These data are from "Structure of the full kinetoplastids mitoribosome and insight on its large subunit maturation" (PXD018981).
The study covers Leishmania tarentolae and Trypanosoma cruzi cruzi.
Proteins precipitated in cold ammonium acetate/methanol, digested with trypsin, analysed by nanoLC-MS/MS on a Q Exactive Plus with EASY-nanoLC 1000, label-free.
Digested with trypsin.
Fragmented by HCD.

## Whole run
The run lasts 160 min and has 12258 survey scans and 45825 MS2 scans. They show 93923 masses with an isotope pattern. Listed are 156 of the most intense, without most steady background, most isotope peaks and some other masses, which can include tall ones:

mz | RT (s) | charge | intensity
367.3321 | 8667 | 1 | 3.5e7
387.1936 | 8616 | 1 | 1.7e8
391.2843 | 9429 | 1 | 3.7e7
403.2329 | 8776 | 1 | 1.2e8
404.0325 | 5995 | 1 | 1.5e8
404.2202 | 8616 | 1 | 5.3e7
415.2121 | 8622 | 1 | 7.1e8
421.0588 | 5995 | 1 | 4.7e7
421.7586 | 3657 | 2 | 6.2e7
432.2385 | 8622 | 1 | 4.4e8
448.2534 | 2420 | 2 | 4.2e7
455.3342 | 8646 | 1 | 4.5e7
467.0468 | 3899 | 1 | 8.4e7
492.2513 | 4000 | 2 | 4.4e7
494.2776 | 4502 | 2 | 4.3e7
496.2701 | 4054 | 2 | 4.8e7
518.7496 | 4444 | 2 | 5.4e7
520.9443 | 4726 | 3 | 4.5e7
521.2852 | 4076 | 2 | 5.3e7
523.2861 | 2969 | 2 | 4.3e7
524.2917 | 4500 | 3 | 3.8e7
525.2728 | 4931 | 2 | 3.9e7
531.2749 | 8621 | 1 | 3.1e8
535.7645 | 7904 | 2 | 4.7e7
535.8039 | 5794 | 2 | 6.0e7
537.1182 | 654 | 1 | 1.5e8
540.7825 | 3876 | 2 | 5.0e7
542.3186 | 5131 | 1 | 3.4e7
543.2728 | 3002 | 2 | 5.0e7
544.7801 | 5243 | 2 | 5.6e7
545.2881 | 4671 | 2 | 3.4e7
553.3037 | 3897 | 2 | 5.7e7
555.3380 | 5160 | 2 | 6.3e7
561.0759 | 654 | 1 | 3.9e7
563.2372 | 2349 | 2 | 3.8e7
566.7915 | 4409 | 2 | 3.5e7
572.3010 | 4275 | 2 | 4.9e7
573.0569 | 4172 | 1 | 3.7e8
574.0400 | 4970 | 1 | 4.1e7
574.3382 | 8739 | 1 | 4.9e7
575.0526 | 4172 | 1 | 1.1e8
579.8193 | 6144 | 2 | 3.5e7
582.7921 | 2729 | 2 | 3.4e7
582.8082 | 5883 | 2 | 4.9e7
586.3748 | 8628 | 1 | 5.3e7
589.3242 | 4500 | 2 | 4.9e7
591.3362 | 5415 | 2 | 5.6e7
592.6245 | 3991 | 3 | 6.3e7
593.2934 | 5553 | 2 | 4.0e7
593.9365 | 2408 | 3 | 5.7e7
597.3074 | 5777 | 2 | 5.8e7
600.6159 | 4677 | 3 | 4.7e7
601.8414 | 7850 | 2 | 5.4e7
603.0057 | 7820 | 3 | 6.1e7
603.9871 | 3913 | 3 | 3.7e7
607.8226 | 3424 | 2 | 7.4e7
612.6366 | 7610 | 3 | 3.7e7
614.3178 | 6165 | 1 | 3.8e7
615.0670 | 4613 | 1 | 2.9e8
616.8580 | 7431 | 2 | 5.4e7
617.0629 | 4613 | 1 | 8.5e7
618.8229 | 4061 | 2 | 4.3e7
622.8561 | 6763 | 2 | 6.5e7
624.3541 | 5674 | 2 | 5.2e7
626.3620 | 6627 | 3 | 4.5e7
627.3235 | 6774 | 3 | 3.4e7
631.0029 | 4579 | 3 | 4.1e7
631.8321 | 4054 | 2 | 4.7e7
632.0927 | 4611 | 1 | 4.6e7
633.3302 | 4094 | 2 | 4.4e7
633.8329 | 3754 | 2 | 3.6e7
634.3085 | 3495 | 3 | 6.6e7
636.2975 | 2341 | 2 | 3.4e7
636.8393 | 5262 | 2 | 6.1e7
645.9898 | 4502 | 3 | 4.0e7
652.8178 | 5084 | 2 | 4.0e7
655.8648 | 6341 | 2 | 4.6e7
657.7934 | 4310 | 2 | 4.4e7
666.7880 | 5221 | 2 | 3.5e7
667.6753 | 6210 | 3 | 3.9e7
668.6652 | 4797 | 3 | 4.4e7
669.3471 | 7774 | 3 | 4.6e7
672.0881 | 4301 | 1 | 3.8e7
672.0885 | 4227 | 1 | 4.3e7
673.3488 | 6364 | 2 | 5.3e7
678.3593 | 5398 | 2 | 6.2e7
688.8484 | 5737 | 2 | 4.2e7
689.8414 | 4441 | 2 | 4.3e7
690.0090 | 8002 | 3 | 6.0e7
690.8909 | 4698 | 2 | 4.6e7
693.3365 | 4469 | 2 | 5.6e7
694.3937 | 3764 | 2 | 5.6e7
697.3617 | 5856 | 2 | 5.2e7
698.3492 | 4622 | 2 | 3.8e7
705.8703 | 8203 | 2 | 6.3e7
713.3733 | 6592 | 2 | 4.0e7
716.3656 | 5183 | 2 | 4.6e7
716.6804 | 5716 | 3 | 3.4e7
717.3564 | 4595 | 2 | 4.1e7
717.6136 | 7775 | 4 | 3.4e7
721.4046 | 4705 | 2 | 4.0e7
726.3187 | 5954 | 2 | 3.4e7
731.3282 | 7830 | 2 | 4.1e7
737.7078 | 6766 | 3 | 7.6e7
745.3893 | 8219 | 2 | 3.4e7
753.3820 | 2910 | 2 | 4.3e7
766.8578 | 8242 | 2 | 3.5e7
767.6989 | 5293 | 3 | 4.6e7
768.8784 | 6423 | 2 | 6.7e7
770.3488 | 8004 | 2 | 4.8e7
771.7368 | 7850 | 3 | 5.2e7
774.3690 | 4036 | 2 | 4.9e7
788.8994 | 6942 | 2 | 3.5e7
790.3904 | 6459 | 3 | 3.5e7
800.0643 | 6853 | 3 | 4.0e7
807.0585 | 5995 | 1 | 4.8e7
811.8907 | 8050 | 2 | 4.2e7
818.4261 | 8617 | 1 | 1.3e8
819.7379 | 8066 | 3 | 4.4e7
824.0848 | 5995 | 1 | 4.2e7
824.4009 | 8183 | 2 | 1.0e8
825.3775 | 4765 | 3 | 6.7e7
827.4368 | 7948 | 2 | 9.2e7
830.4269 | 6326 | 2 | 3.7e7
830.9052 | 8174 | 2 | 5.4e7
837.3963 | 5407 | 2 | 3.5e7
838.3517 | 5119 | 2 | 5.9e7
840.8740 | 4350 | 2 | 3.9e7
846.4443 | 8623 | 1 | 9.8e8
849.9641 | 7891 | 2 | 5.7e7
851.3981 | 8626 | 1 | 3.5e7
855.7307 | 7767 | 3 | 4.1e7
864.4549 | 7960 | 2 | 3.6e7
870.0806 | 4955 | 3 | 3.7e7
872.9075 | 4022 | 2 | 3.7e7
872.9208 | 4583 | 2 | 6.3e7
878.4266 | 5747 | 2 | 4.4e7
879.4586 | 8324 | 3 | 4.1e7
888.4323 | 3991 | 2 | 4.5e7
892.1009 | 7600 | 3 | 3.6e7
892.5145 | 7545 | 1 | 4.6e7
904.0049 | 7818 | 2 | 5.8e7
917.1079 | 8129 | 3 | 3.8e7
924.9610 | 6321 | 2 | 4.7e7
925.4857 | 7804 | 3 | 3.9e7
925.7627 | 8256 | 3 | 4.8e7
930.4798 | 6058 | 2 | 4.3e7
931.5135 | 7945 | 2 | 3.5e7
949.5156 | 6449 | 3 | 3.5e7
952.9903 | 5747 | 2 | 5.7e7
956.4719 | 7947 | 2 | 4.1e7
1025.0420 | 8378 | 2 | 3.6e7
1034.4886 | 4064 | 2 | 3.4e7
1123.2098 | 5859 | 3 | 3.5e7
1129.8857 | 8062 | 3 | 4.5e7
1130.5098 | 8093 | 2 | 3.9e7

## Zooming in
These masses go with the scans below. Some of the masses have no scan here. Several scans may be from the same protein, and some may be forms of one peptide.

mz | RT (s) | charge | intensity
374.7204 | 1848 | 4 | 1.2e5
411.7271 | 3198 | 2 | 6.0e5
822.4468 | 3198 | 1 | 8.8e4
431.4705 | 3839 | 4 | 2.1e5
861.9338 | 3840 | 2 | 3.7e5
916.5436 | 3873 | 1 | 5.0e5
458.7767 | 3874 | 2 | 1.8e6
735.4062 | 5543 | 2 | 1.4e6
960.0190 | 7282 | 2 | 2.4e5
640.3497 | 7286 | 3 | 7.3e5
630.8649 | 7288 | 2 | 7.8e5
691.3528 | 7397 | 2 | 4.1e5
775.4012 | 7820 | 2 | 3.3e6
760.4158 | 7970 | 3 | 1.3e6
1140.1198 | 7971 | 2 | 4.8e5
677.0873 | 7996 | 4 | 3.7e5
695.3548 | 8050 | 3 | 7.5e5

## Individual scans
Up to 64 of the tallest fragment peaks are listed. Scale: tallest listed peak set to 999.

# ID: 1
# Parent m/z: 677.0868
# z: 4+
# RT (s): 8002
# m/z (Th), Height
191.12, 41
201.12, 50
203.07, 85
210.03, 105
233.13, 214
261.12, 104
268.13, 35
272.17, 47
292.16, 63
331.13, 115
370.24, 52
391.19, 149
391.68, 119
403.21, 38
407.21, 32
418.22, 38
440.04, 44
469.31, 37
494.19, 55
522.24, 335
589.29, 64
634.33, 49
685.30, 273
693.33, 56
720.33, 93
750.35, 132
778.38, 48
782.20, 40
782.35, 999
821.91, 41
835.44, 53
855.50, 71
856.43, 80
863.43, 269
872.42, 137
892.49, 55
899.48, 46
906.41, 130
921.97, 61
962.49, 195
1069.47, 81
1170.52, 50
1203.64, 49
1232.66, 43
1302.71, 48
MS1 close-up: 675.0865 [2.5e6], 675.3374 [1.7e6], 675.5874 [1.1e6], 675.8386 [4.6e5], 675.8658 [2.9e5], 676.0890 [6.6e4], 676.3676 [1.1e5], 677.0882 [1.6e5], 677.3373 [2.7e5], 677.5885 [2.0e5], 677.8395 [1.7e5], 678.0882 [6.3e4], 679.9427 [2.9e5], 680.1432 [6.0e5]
Top candidate: SDQYKAGLVTSFEREIVPYMSER
Reliability: secure
From: Quinone oxidoreductase-like protein (LtaPh_2311500, A0A640KGB7)
Ion assignments: 391.19 [y3], 522.24 [y4], 685.30 [y5], 782.35 [y6], 391.68 [y6++], 778.38 [y12++], 821.91 [y13++], 872.42 [y14++], 921.97 [y15++], 203.07 [b2], 331.13 [b3], 494.19 [b4], 693.33 [b6], 750.35 [b7], 863.43 [b8], 962.49 [b9], 856.43 [b15++], 835.44 [a8], 201.12 [int. VT], 233.13 [int. PY-CO], 261.12 [int. PY], 292.16 [int. YK], 370.24 [int. KAGL]

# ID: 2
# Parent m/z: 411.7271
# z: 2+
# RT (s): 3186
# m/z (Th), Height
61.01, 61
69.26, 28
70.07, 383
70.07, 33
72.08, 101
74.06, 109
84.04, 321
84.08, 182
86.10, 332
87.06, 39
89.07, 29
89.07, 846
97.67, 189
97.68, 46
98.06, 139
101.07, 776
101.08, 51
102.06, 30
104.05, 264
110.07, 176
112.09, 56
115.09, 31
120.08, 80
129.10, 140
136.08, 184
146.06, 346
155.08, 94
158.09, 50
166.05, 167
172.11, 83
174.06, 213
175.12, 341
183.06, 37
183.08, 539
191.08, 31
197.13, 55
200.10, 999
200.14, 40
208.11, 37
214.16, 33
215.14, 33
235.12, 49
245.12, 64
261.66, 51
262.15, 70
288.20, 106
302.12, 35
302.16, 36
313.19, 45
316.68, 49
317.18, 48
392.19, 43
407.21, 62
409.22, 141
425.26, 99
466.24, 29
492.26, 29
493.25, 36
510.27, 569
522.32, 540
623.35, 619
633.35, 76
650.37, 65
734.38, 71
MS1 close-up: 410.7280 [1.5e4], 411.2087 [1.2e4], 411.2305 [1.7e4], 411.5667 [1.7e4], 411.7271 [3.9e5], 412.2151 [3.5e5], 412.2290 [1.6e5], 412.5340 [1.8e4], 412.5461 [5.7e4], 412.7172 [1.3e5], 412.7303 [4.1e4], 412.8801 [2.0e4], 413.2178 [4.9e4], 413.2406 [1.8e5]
Top candidate: AQITFSR
Reliability: secure
From: Quinone oxidoreductase-like protein (LtaPh_2311500, A0A640KGB7)
Ion assignments: 175.12 [y1], 262.15 [y2], 409.22 [y3], 510.27 [y4], 623.35 [y5], 200.10 [b2], 313.19 [b3], 158.09 [y1-NH3], 245.12 [y2-NH3], 392.19 [y3-NH3], 492.26 [y4-H2O], 734.38 [y6-NH3], 183.08 [b2-NH3], 172.11 [a2], 74.06 [immonium T], 84.04 [immonium Q-NH3], 86.10 [immonium L/I], 101.07 [immonium Q], 112.09 [immonium R-NH3], 120.08 [immonium F]

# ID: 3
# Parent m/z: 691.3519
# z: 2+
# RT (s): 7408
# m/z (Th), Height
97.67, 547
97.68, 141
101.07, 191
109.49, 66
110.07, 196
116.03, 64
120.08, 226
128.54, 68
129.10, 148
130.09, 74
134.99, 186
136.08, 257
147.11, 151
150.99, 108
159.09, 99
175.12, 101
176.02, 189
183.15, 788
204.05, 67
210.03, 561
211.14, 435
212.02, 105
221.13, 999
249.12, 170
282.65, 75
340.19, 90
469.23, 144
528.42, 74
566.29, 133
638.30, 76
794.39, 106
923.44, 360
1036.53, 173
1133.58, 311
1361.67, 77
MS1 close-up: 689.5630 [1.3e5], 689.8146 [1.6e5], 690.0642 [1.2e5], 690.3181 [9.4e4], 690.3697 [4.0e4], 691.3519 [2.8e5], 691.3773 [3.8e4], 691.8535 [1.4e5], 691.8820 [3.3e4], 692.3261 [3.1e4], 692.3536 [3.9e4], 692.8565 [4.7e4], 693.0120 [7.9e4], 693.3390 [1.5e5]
Top candidate: TFPLEEVANAYK
Reliability: secure
From: Quinone oxidoreductase-like protein (LtaPh_2311500, A0A640KGB7)
Ion assignments: 147.11 [y1], 566.29 [y5], 794.39 [y7], 923.44 [y8], 1036.53 [y9], 1133.58 [y10], 249.12 [b2], 129.10 [y1-H2O], 130.09 [y1-NH3], 221.13 [a2], 340.19 [int. PLE], 469.23 [int. PLEE], 120.08 [immonium F], 136.08 [immonium Y]

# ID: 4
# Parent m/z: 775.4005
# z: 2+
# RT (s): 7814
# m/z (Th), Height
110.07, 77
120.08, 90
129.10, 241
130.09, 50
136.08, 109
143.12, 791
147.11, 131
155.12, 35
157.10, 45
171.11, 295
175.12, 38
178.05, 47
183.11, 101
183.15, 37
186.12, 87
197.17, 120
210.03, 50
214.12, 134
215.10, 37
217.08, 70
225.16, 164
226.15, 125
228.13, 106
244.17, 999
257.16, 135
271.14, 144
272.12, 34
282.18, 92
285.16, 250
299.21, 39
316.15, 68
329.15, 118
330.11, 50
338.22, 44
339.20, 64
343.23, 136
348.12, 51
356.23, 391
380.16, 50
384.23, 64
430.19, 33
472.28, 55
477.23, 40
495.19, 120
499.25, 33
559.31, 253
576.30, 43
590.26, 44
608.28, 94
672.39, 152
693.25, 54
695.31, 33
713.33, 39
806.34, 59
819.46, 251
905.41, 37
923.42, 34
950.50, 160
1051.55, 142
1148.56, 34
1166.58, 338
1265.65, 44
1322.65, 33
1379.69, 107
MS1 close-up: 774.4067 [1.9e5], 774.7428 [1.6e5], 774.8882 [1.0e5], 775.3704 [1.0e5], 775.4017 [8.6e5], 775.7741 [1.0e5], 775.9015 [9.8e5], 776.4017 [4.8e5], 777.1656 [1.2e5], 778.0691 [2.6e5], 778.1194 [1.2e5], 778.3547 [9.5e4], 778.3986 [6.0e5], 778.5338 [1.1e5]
Top candidate: GLGGVDTMFISEVPK
Reliability: secure
From: Quinone oxidoreductase-like protein (LtaPh_2311500, A0A640KGB7)
Ion assignments: 147.11 [y1], 244.17 [y2], 343.23 [y3], 472.28 [y4], 559.31 [y5], 672.39 [y6], 819.46 [y7], 950.50 [y8], 1051.55 [y9], 1166.58 [y10], 1265.65 [y11], 1379.69 [y13], 171.11 [b2], 228.13 [b3], 285.16 [b4], 384.23 [b5], 499.25 [b6], 129.10 [y1-H2O], 130.09 [y1-NH3], 226.15 [y2-H2O], 1148.56 [y10-H2O], 713.33 [b8-H2O], 143.12 [a2], 257.16 [a4], 356.23 [a5], 157.10 [int. GV], 214.12 [int. GGV], 215.10 [int. VD], 217.08 [int. DT], 272.12 [int. GVD], 316.15 [int. VDT], 329.15 [int. GGVD], 330.11 [int. DTM-H2O], 348.12 [int. DTM], 380.16 [int. TMF], 477.23 [int. FISE], 495.19 [int. DTMF], 120.08 [immonium F]

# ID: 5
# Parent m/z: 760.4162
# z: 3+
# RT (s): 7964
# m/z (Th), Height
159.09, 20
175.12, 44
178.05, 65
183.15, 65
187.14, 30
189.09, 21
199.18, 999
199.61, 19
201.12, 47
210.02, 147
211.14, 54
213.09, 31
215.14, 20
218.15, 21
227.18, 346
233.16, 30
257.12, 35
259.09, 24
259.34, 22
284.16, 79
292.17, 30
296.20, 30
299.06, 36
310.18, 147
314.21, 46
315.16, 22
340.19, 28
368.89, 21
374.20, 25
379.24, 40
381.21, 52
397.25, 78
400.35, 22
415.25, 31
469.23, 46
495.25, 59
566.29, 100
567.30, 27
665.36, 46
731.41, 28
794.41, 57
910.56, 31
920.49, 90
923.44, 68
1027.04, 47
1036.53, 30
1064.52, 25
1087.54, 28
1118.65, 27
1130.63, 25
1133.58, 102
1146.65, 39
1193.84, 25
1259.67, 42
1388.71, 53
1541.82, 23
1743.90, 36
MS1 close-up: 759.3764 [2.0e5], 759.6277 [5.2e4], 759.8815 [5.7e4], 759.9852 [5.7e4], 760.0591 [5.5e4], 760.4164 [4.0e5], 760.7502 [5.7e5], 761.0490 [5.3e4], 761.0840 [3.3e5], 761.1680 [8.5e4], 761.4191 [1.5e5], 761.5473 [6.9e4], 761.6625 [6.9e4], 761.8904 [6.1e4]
Compared with scan 3, this peptide measures about 897.54 Da heavier. The peaks in common include scan 3's y5, y7, y8, y9 and y10. Moved by the same mass: scan 3's b2 to 1146.65 (b10 here).
Top candidate: IISTIVDRTFPLEEVANAYK
Reliability: secure
From: Quinone oxidoreductase-like protein (LtaPh_2311500, A0A640KGB7)
Ion assignments: 310.18 [y2], 381.21 [y3], 495.25 [y4], 566.29 [y5], 665.36 [y6], 794.41 [y7], 923.44 [y8], 1036.53 [y9], 1133.58 [y10], 567.30 [y10++], 1027.04 [y18++], 227.18 [b2], 314.21 [b3], 415.25 [b4], 1146.65 [b10], 292.17 [y2-H2O], 296.20 [b3-H2O], 397.25 [b4-H2O], 199.18 [a2], 183.15 [int. PL-CO], 187.14 [int. TI-CO], 189.09 [int. ST], 201.12 [int. IS], 211.14 [int. PL], 215.14 [int. TI], 257.12 [int. ANA], 259.09 [int. EE], 340.19 [int. PLE], 469.23 [int. PLEE]

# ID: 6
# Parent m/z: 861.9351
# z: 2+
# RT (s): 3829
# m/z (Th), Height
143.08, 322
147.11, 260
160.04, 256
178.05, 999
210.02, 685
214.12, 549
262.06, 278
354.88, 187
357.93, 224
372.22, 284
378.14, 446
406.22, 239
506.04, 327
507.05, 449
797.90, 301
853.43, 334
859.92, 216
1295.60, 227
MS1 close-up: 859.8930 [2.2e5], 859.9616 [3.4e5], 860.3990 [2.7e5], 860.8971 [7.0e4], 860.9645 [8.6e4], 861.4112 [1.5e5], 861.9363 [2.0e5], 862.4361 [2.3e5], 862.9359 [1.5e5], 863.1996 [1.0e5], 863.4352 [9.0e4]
Top candidate: AAAITTSSEEKLDVC(+57.02)K
Reliability: probable
From: Quinone oxidoreductase-like protein (LtaPh_2311500, A0A640KGB7)
Ion assignments: 147.11 [y1], 406.22 [y3], 1295.60 [y11], 143.08 [b2], 214.12 [b3]

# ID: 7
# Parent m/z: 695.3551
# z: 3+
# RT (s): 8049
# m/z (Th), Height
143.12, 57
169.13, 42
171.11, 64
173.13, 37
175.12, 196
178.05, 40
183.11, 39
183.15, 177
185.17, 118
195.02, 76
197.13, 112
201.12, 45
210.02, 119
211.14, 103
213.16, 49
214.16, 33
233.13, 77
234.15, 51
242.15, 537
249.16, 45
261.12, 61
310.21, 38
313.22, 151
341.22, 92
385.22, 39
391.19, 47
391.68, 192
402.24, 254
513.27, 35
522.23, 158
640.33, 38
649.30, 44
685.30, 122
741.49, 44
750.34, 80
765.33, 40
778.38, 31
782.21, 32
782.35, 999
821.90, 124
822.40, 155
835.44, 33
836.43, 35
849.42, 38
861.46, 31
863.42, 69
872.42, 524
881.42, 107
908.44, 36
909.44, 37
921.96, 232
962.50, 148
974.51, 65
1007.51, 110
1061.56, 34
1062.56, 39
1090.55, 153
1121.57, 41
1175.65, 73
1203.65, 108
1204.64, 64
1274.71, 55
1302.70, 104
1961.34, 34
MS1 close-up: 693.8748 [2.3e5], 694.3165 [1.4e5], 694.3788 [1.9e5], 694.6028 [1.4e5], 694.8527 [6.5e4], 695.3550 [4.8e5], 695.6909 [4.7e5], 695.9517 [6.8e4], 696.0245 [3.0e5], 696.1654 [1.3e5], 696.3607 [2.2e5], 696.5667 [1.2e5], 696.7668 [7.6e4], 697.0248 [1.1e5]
Against scan 1, the neutral mass is about 621.27 Da lighter. Recurring here: scan 1's y4, y5, y6, y6++, y12++, y13++, y14++ and y15++. Moved by the same mass: scan 1's b8 to 242.15 (b3 here), b9 to 341.22 (b4 here).
Top candidate: AGLVTSFEREIVPYMSER
Reliability: secure
From: Quinone oxidoreductase-like protein (LtaPh_2311500, A0A640KGB7)
Ion assignments: 175.12 [y1], 391.19 [y3], 522.23 [y4], 685.30 [y5], 782.35 [y6], 391.68 [y6++], 881.42 [y7], 640.33 [y10++], 778.38 [y12++], 821.90 [y13++], 872.42 [y14++], 921.96 [y15++], 242.15 [b3], 341.22 [b4], 1090.55 [b10], 1203.65 [b11], 1302.70 [b12], 765.33 [y6-NH3], 214.16 [a3], 313.22 [a4], 1062.56 [a10], 1175.65 [a11], 1274.71 [a12], 143.12 [int. GL-CO], 169.13 [int. VP-CO], 171.11 [int. GL], 173.13 [int. VT-CO], 183.11 [int. VT-H2O], 185.17 [int. LV-CO], 197.13 [int. VP], 201.12 [int. VT], 213.16 [int. LV], 233.13 [int. PY-CO], 261.12 [int. PY], 310.21 [int. IVP], 822.40 [y13++ 13C]

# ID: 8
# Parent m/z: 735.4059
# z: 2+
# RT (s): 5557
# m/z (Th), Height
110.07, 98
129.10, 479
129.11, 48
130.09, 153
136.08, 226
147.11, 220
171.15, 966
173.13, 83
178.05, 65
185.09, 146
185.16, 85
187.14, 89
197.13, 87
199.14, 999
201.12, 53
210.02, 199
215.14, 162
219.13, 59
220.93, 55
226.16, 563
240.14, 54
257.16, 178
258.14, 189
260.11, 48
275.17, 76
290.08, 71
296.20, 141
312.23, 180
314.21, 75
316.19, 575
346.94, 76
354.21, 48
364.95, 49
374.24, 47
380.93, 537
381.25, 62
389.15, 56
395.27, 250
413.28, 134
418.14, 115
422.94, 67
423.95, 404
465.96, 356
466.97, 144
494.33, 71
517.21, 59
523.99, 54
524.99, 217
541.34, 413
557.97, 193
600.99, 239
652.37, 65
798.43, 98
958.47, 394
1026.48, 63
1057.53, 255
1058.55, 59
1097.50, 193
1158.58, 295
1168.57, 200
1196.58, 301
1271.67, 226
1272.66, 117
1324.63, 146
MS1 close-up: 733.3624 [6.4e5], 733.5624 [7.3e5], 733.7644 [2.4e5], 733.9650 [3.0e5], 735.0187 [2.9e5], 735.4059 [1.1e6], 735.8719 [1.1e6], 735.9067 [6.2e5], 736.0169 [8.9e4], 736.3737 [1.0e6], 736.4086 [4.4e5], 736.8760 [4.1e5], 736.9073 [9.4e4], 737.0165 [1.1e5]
Top candidate: VVLTVC(+57.02)EQPKPSI
Reliability: secure
From: Quinone oxidoreductase-like protein (LtaPh_2311500, A0A640KGB7)
Ion assignments: 219.13 [y2], 316.19 [y3], 541.34 [y5], 958.47 [y8], 1057.53 [y9], 1158.58 [y10], 1271.67 [y11], 199.14 [b2], 312.23 [b3], 413.28 [b4], 201.12 [y2-H2O], 652.37 [y6-NH3], 395.27 [b4-H2O], 494.33 [b5-H2O], 171.15 [a2], 185.09 [int. PS], 187.14 [int. LT-CO], 197.13 [int. LT-H2O], 215.14 [int. LT], 226.16 [int. PK], 260.11 [int. VC(+57.02)], 290.08 [int. C(+57.02)E], 296.20 [int. VLT-H2O], 314.21 [int. VLT], 354.21 [int. QPK], 389.15 [int. VC(+57.02)E], 418.14 [int. C(+57.02)EQ], 517.21 [int. VC(+57.02)EQ]

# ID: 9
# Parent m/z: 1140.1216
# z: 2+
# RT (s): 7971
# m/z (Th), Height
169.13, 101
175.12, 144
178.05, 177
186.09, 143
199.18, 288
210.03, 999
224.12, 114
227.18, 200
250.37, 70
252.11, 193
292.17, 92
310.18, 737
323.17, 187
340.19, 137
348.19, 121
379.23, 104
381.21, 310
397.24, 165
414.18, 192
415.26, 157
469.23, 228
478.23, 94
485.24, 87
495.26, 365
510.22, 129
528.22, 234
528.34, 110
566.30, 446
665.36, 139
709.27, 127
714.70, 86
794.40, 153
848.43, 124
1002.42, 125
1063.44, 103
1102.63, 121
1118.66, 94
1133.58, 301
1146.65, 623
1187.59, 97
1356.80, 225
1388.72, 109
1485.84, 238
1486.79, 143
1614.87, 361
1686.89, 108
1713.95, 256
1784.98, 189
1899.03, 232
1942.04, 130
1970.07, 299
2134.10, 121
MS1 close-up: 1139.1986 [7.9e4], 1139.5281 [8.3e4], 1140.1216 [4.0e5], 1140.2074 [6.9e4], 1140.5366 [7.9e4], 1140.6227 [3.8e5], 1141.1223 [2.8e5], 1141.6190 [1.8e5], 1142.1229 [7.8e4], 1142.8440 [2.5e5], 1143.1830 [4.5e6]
Same neutral mass as scan 5, in a different charge state and at about the same time. The peaks in common include that scan's b10, y2, y3, y4, y5, y6, y7 and y10.
Top candidate: IISTIVDRTFPLEEVANAYK
Reliability: secure
From: Quinone oxidoreductase-like protein (LtaPh_2311500, A0A640KGB7)
Ion assignments: 310.18 [y2], 381.21 [y3], 495.26 [y4], 566.30 [y5], 665.36 [y6], 794.40 [y7], 1133.58 [y10], 227.18 [b2], 415.26 [b4], 528.34 [b5], 1146.65 [b10], 1356.80 [b12], 1485.84 [b13], 1614.87 [b14], 1713.95 [b15], 1784.98 [b16], 1899.03 [b17], 1970.07 [b18], 292.17 [y2-H2O], 478.23 [y4-NH3], 397.24 [b4-H2O], 199.18 [a2], 1118.66 [a10], 186.09 [int. AN], 340.19 [int. PLE], 469.23 [int. PLEE]

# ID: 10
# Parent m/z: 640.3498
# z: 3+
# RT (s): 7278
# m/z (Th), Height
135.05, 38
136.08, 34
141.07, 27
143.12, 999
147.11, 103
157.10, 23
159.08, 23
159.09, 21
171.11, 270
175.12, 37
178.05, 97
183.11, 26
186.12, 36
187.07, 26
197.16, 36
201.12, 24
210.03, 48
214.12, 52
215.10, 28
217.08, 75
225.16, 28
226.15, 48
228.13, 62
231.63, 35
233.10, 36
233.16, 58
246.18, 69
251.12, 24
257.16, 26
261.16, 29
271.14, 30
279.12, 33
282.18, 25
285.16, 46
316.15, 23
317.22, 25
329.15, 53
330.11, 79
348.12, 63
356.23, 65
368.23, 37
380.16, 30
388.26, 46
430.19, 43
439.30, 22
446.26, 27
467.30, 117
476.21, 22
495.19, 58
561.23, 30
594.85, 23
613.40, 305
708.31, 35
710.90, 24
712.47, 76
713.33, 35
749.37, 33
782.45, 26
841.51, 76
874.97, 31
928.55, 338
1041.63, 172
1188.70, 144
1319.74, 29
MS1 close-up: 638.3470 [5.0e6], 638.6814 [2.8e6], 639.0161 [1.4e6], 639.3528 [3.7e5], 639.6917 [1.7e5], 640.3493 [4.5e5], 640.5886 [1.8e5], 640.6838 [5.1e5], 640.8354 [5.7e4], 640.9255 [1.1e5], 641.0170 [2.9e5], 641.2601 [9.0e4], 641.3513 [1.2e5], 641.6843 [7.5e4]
Against scan 4, this peptide measures about 369.24 Da heavier. The peaks in common include scan 4's b2, b3, b4 and y1. Shifted by that mass: scan 4's y2 to 613.40 (y6 here), y3 to 712.47 (y7 here), y4 to 841.51 (y8 here), y5 to 928.55 (y9 here), y6 to 1041.63 (y10 here).
Top candidate: GLGGVDTMFISEVPKAAVK
Reliability: secure
From: Quinone oxidoreductase-like protein (LtaPh_2311500, A0A640KGB7)
Ion assignments: 147.11 [y1], 246.18 [y2], 317.22 [y3], 388.26 [y4], 613.40 [y6], 712.47 [y7], 841.51 [y8], 928.55 [y9], 1041.63 [y10], 1188.70 [y11], 594.85 [y11++], 1319.74 [y12], 710.90 [y13++], 874.97 [y17++], 171.11 [b2], 228.13 [b3], 285.16 [b4], 713.33 [b8-H2O], 143.12 [a2], 257.16 [a4], 157.10 [int. GV], 183.11 [int. IS-H2O], 201.12 [int. IS], 214.12 [int. GGV], 215.10 [int. VD], 217.08 [int. DT], 226.15 [int. PK], 233.10 [int. TM], 233.16 [int. FI-CO], 251.12 [int. MF-CO], 261.16 [int. FI], 279.12 [int. MF], 316.15 [int. VDT], 329.15 [int. GGVD], 330.11 [int. DTM-H2O], 348.12 [int. DTM], 368.23 [int. PKAA], 380.16 [int. TMF], 467.30 [int. PKAAV], 495.19 [int. DTMF]

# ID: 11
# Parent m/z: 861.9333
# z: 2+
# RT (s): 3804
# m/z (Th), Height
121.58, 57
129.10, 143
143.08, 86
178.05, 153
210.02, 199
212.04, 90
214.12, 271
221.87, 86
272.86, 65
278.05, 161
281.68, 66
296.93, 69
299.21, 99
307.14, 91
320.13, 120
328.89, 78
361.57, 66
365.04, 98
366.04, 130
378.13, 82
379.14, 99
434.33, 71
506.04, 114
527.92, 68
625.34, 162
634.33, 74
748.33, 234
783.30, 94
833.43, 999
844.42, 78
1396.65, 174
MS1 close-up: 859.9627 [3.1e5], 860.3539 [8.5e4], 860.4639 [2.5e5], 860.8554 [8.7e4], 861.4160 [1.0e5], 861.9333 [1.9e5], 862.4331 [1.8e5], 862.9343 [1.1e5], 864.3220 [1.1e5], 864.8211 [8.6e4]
Top candidate: AAAITTSSEEKLDVC(+57.02)K
Reliability: probable
From: Quinone oxidoreductase-like protein (LtaPh_2311500, A0A640KGB7)
Ion assignments: 307.14 [y2], 634.33 [y5], 1396.65 [y12], 143.08 [b2], 214.12 [b3], 129.10 [y1-H2O]

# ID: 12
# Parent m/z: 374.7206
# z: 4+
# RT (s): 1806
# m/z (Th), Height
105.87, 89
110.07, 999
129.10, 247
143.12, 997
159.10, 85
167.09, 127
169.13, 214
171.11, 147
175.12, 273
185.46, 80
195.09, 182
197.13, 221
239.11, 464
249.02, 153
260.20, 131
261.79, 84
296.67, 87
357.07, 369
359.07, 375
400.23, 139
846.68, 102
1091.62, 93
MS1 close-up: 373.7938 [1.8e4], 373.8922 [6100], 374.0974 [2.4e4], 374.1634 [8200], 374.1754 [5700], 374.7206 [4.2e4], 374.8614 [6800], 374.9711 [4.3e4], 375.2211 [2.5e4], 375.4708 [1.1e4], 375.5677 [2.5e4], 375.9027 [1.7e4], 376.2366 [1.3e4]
Top candidate: no confident match

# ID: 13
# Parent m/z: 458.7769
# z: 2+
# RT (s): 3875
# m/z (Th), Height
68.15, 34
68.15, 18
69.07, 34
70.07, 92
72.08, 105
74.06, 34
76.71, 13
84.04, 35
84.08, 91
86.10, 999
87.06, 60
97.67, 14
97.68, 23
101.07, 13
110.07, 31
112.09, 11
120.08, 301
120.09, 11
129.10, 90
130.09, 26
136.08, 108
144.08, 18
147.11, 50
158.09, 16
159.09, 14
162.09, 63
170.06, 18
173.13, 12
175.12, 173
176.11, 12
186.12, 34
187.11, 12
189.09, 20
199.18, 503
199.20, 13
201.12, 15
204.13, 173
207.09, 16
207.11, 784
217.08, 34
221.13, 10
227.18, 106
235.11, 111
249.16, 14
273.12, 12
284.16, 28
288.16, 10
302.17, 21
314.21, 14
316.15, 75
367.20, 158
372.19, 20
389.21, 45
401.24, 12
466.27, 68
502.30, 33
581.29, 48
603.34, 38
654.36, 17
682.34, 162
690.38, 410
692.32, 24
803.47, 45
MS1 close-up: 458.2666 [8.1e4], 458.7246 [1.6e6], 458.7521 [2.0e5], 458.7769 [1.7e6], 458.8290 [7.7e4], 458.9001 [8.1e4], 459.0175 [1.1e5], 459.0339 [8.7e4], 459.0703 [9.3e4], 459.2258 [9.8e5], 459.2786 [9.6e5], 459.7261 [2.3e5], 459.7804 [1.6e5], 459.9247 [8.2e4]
Top candidate: IISTIVDR
Reliability: secure
From: Quinone oxidoreductase-like protein (LtaPh_2311500, A0A640KGB7)
Ion assignments: 175.12 [y1], 389.21 [y3], 502.30 [y4], 603.34 [y5], 690.38 [y6], 227.18 [b2], 314.21 [b3], 158.09 [y1-NH3], 273.12 [y2-NH3], 372.19 [y3-NH3], 199.18 [a2], 173.13 [int. IS-CO], 189.09 [int. ST], 201.12 [int. IS], 284.16 [int. IST-H2O], 302.17 [int. IST], 401.24 [int. STIV], 72.08 [immonium V], 74.06 [immonium T], 86.10 [immonium L/I], 112.09 [immonium R-NH3]
Likely interfering peptide: SFTDVYGK/2 at m/z 458.72, with 147.11 [y1], 204.13 [y2], 235.11 [b2], 367.20 [y3], 466.27 [y4], 581.29 [y5], 682.34 [y6]

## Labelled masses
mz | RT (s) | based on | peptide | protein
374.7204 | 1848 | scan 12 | not assigned | -
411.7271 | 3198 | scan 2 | AQITFSR | Quinone oxidoreductase-like protein (A0A640KGB7)
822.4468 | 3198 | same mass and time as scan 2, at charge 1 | AQITFSR | Quinone oxidoreductase-like protein (A0A640KGB7)
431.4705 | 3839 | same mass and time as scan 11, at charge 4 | AAAITTSSEEKLDVC(+57.02)K | Quinone oxidoreductase-like protein (A0A640KGB7)
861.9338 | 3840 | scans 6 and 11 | AAAITTSSEEKLDVC(+57.02)K | Quinone oxidoreductase-like protein (A0A640KGB7)
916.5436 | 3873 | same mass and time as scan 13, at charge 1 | IISTIVDR | Quinone oxidoreductase-like protein (A0A640KGB7)
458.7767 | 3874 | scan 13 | IISTIVDR | Quinone oxidoreductase-like protein (A0A640KGB7)
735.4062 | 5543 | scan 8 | VVLTVC(+57.02)EQPKPSI | Quinone oxidoreductase-like protein (A0A640KGB7)
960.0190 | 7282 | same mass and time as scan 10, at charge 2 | GLGGVDTMFISEVPKAAVK | Quinone oxidoreductase-like protein (A0A640KGB7)
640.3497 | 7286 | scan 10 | GLGGVDTMFISEVPKAAVK | Quinone oxidoreductase-like protein (A0A640KGB7)
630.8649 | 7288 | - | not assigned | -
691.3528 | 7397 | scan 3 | TFPLEEVANAYK | Quinone oxidoreductase-like protein (A0A640KGB7)
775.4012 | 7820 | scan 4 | GLGGVDTMFISEVPK | Quinone oxidoreductase-like protein (A0A640KGB7)
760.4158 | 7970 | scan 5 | IISTIVDRTFPLEEVANAYK | Quinone oxidoreductase-like protein (A0A640KGB7)
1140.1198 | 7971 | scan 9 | IISTIVDRTFPLEEVANAYK | Quinone oxidoreductase-like protein (A0A640KGB7)
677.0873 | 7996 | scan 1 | SDQYKAGLVTSFEREIVPYMSER | Quinone oxidoreductase-like protein (A0A640KGB7)
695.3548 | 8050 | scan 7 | AGLVTSFEREIVPYMSER | Quinone oxidoreductase-like protein (A0A640KGB7)

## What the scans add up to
- Scans 1, 2, 3, 4, 5, 6, 7, 8, 9, 10, 11 and 13: 10 peptides of Quinone oxidoreductase-like protein (LtaPh_2311500, A0A640KGB7). These scans cover residues 9-27, 169-184, 264-270, 275-317 and 328-340 of its 340 residues.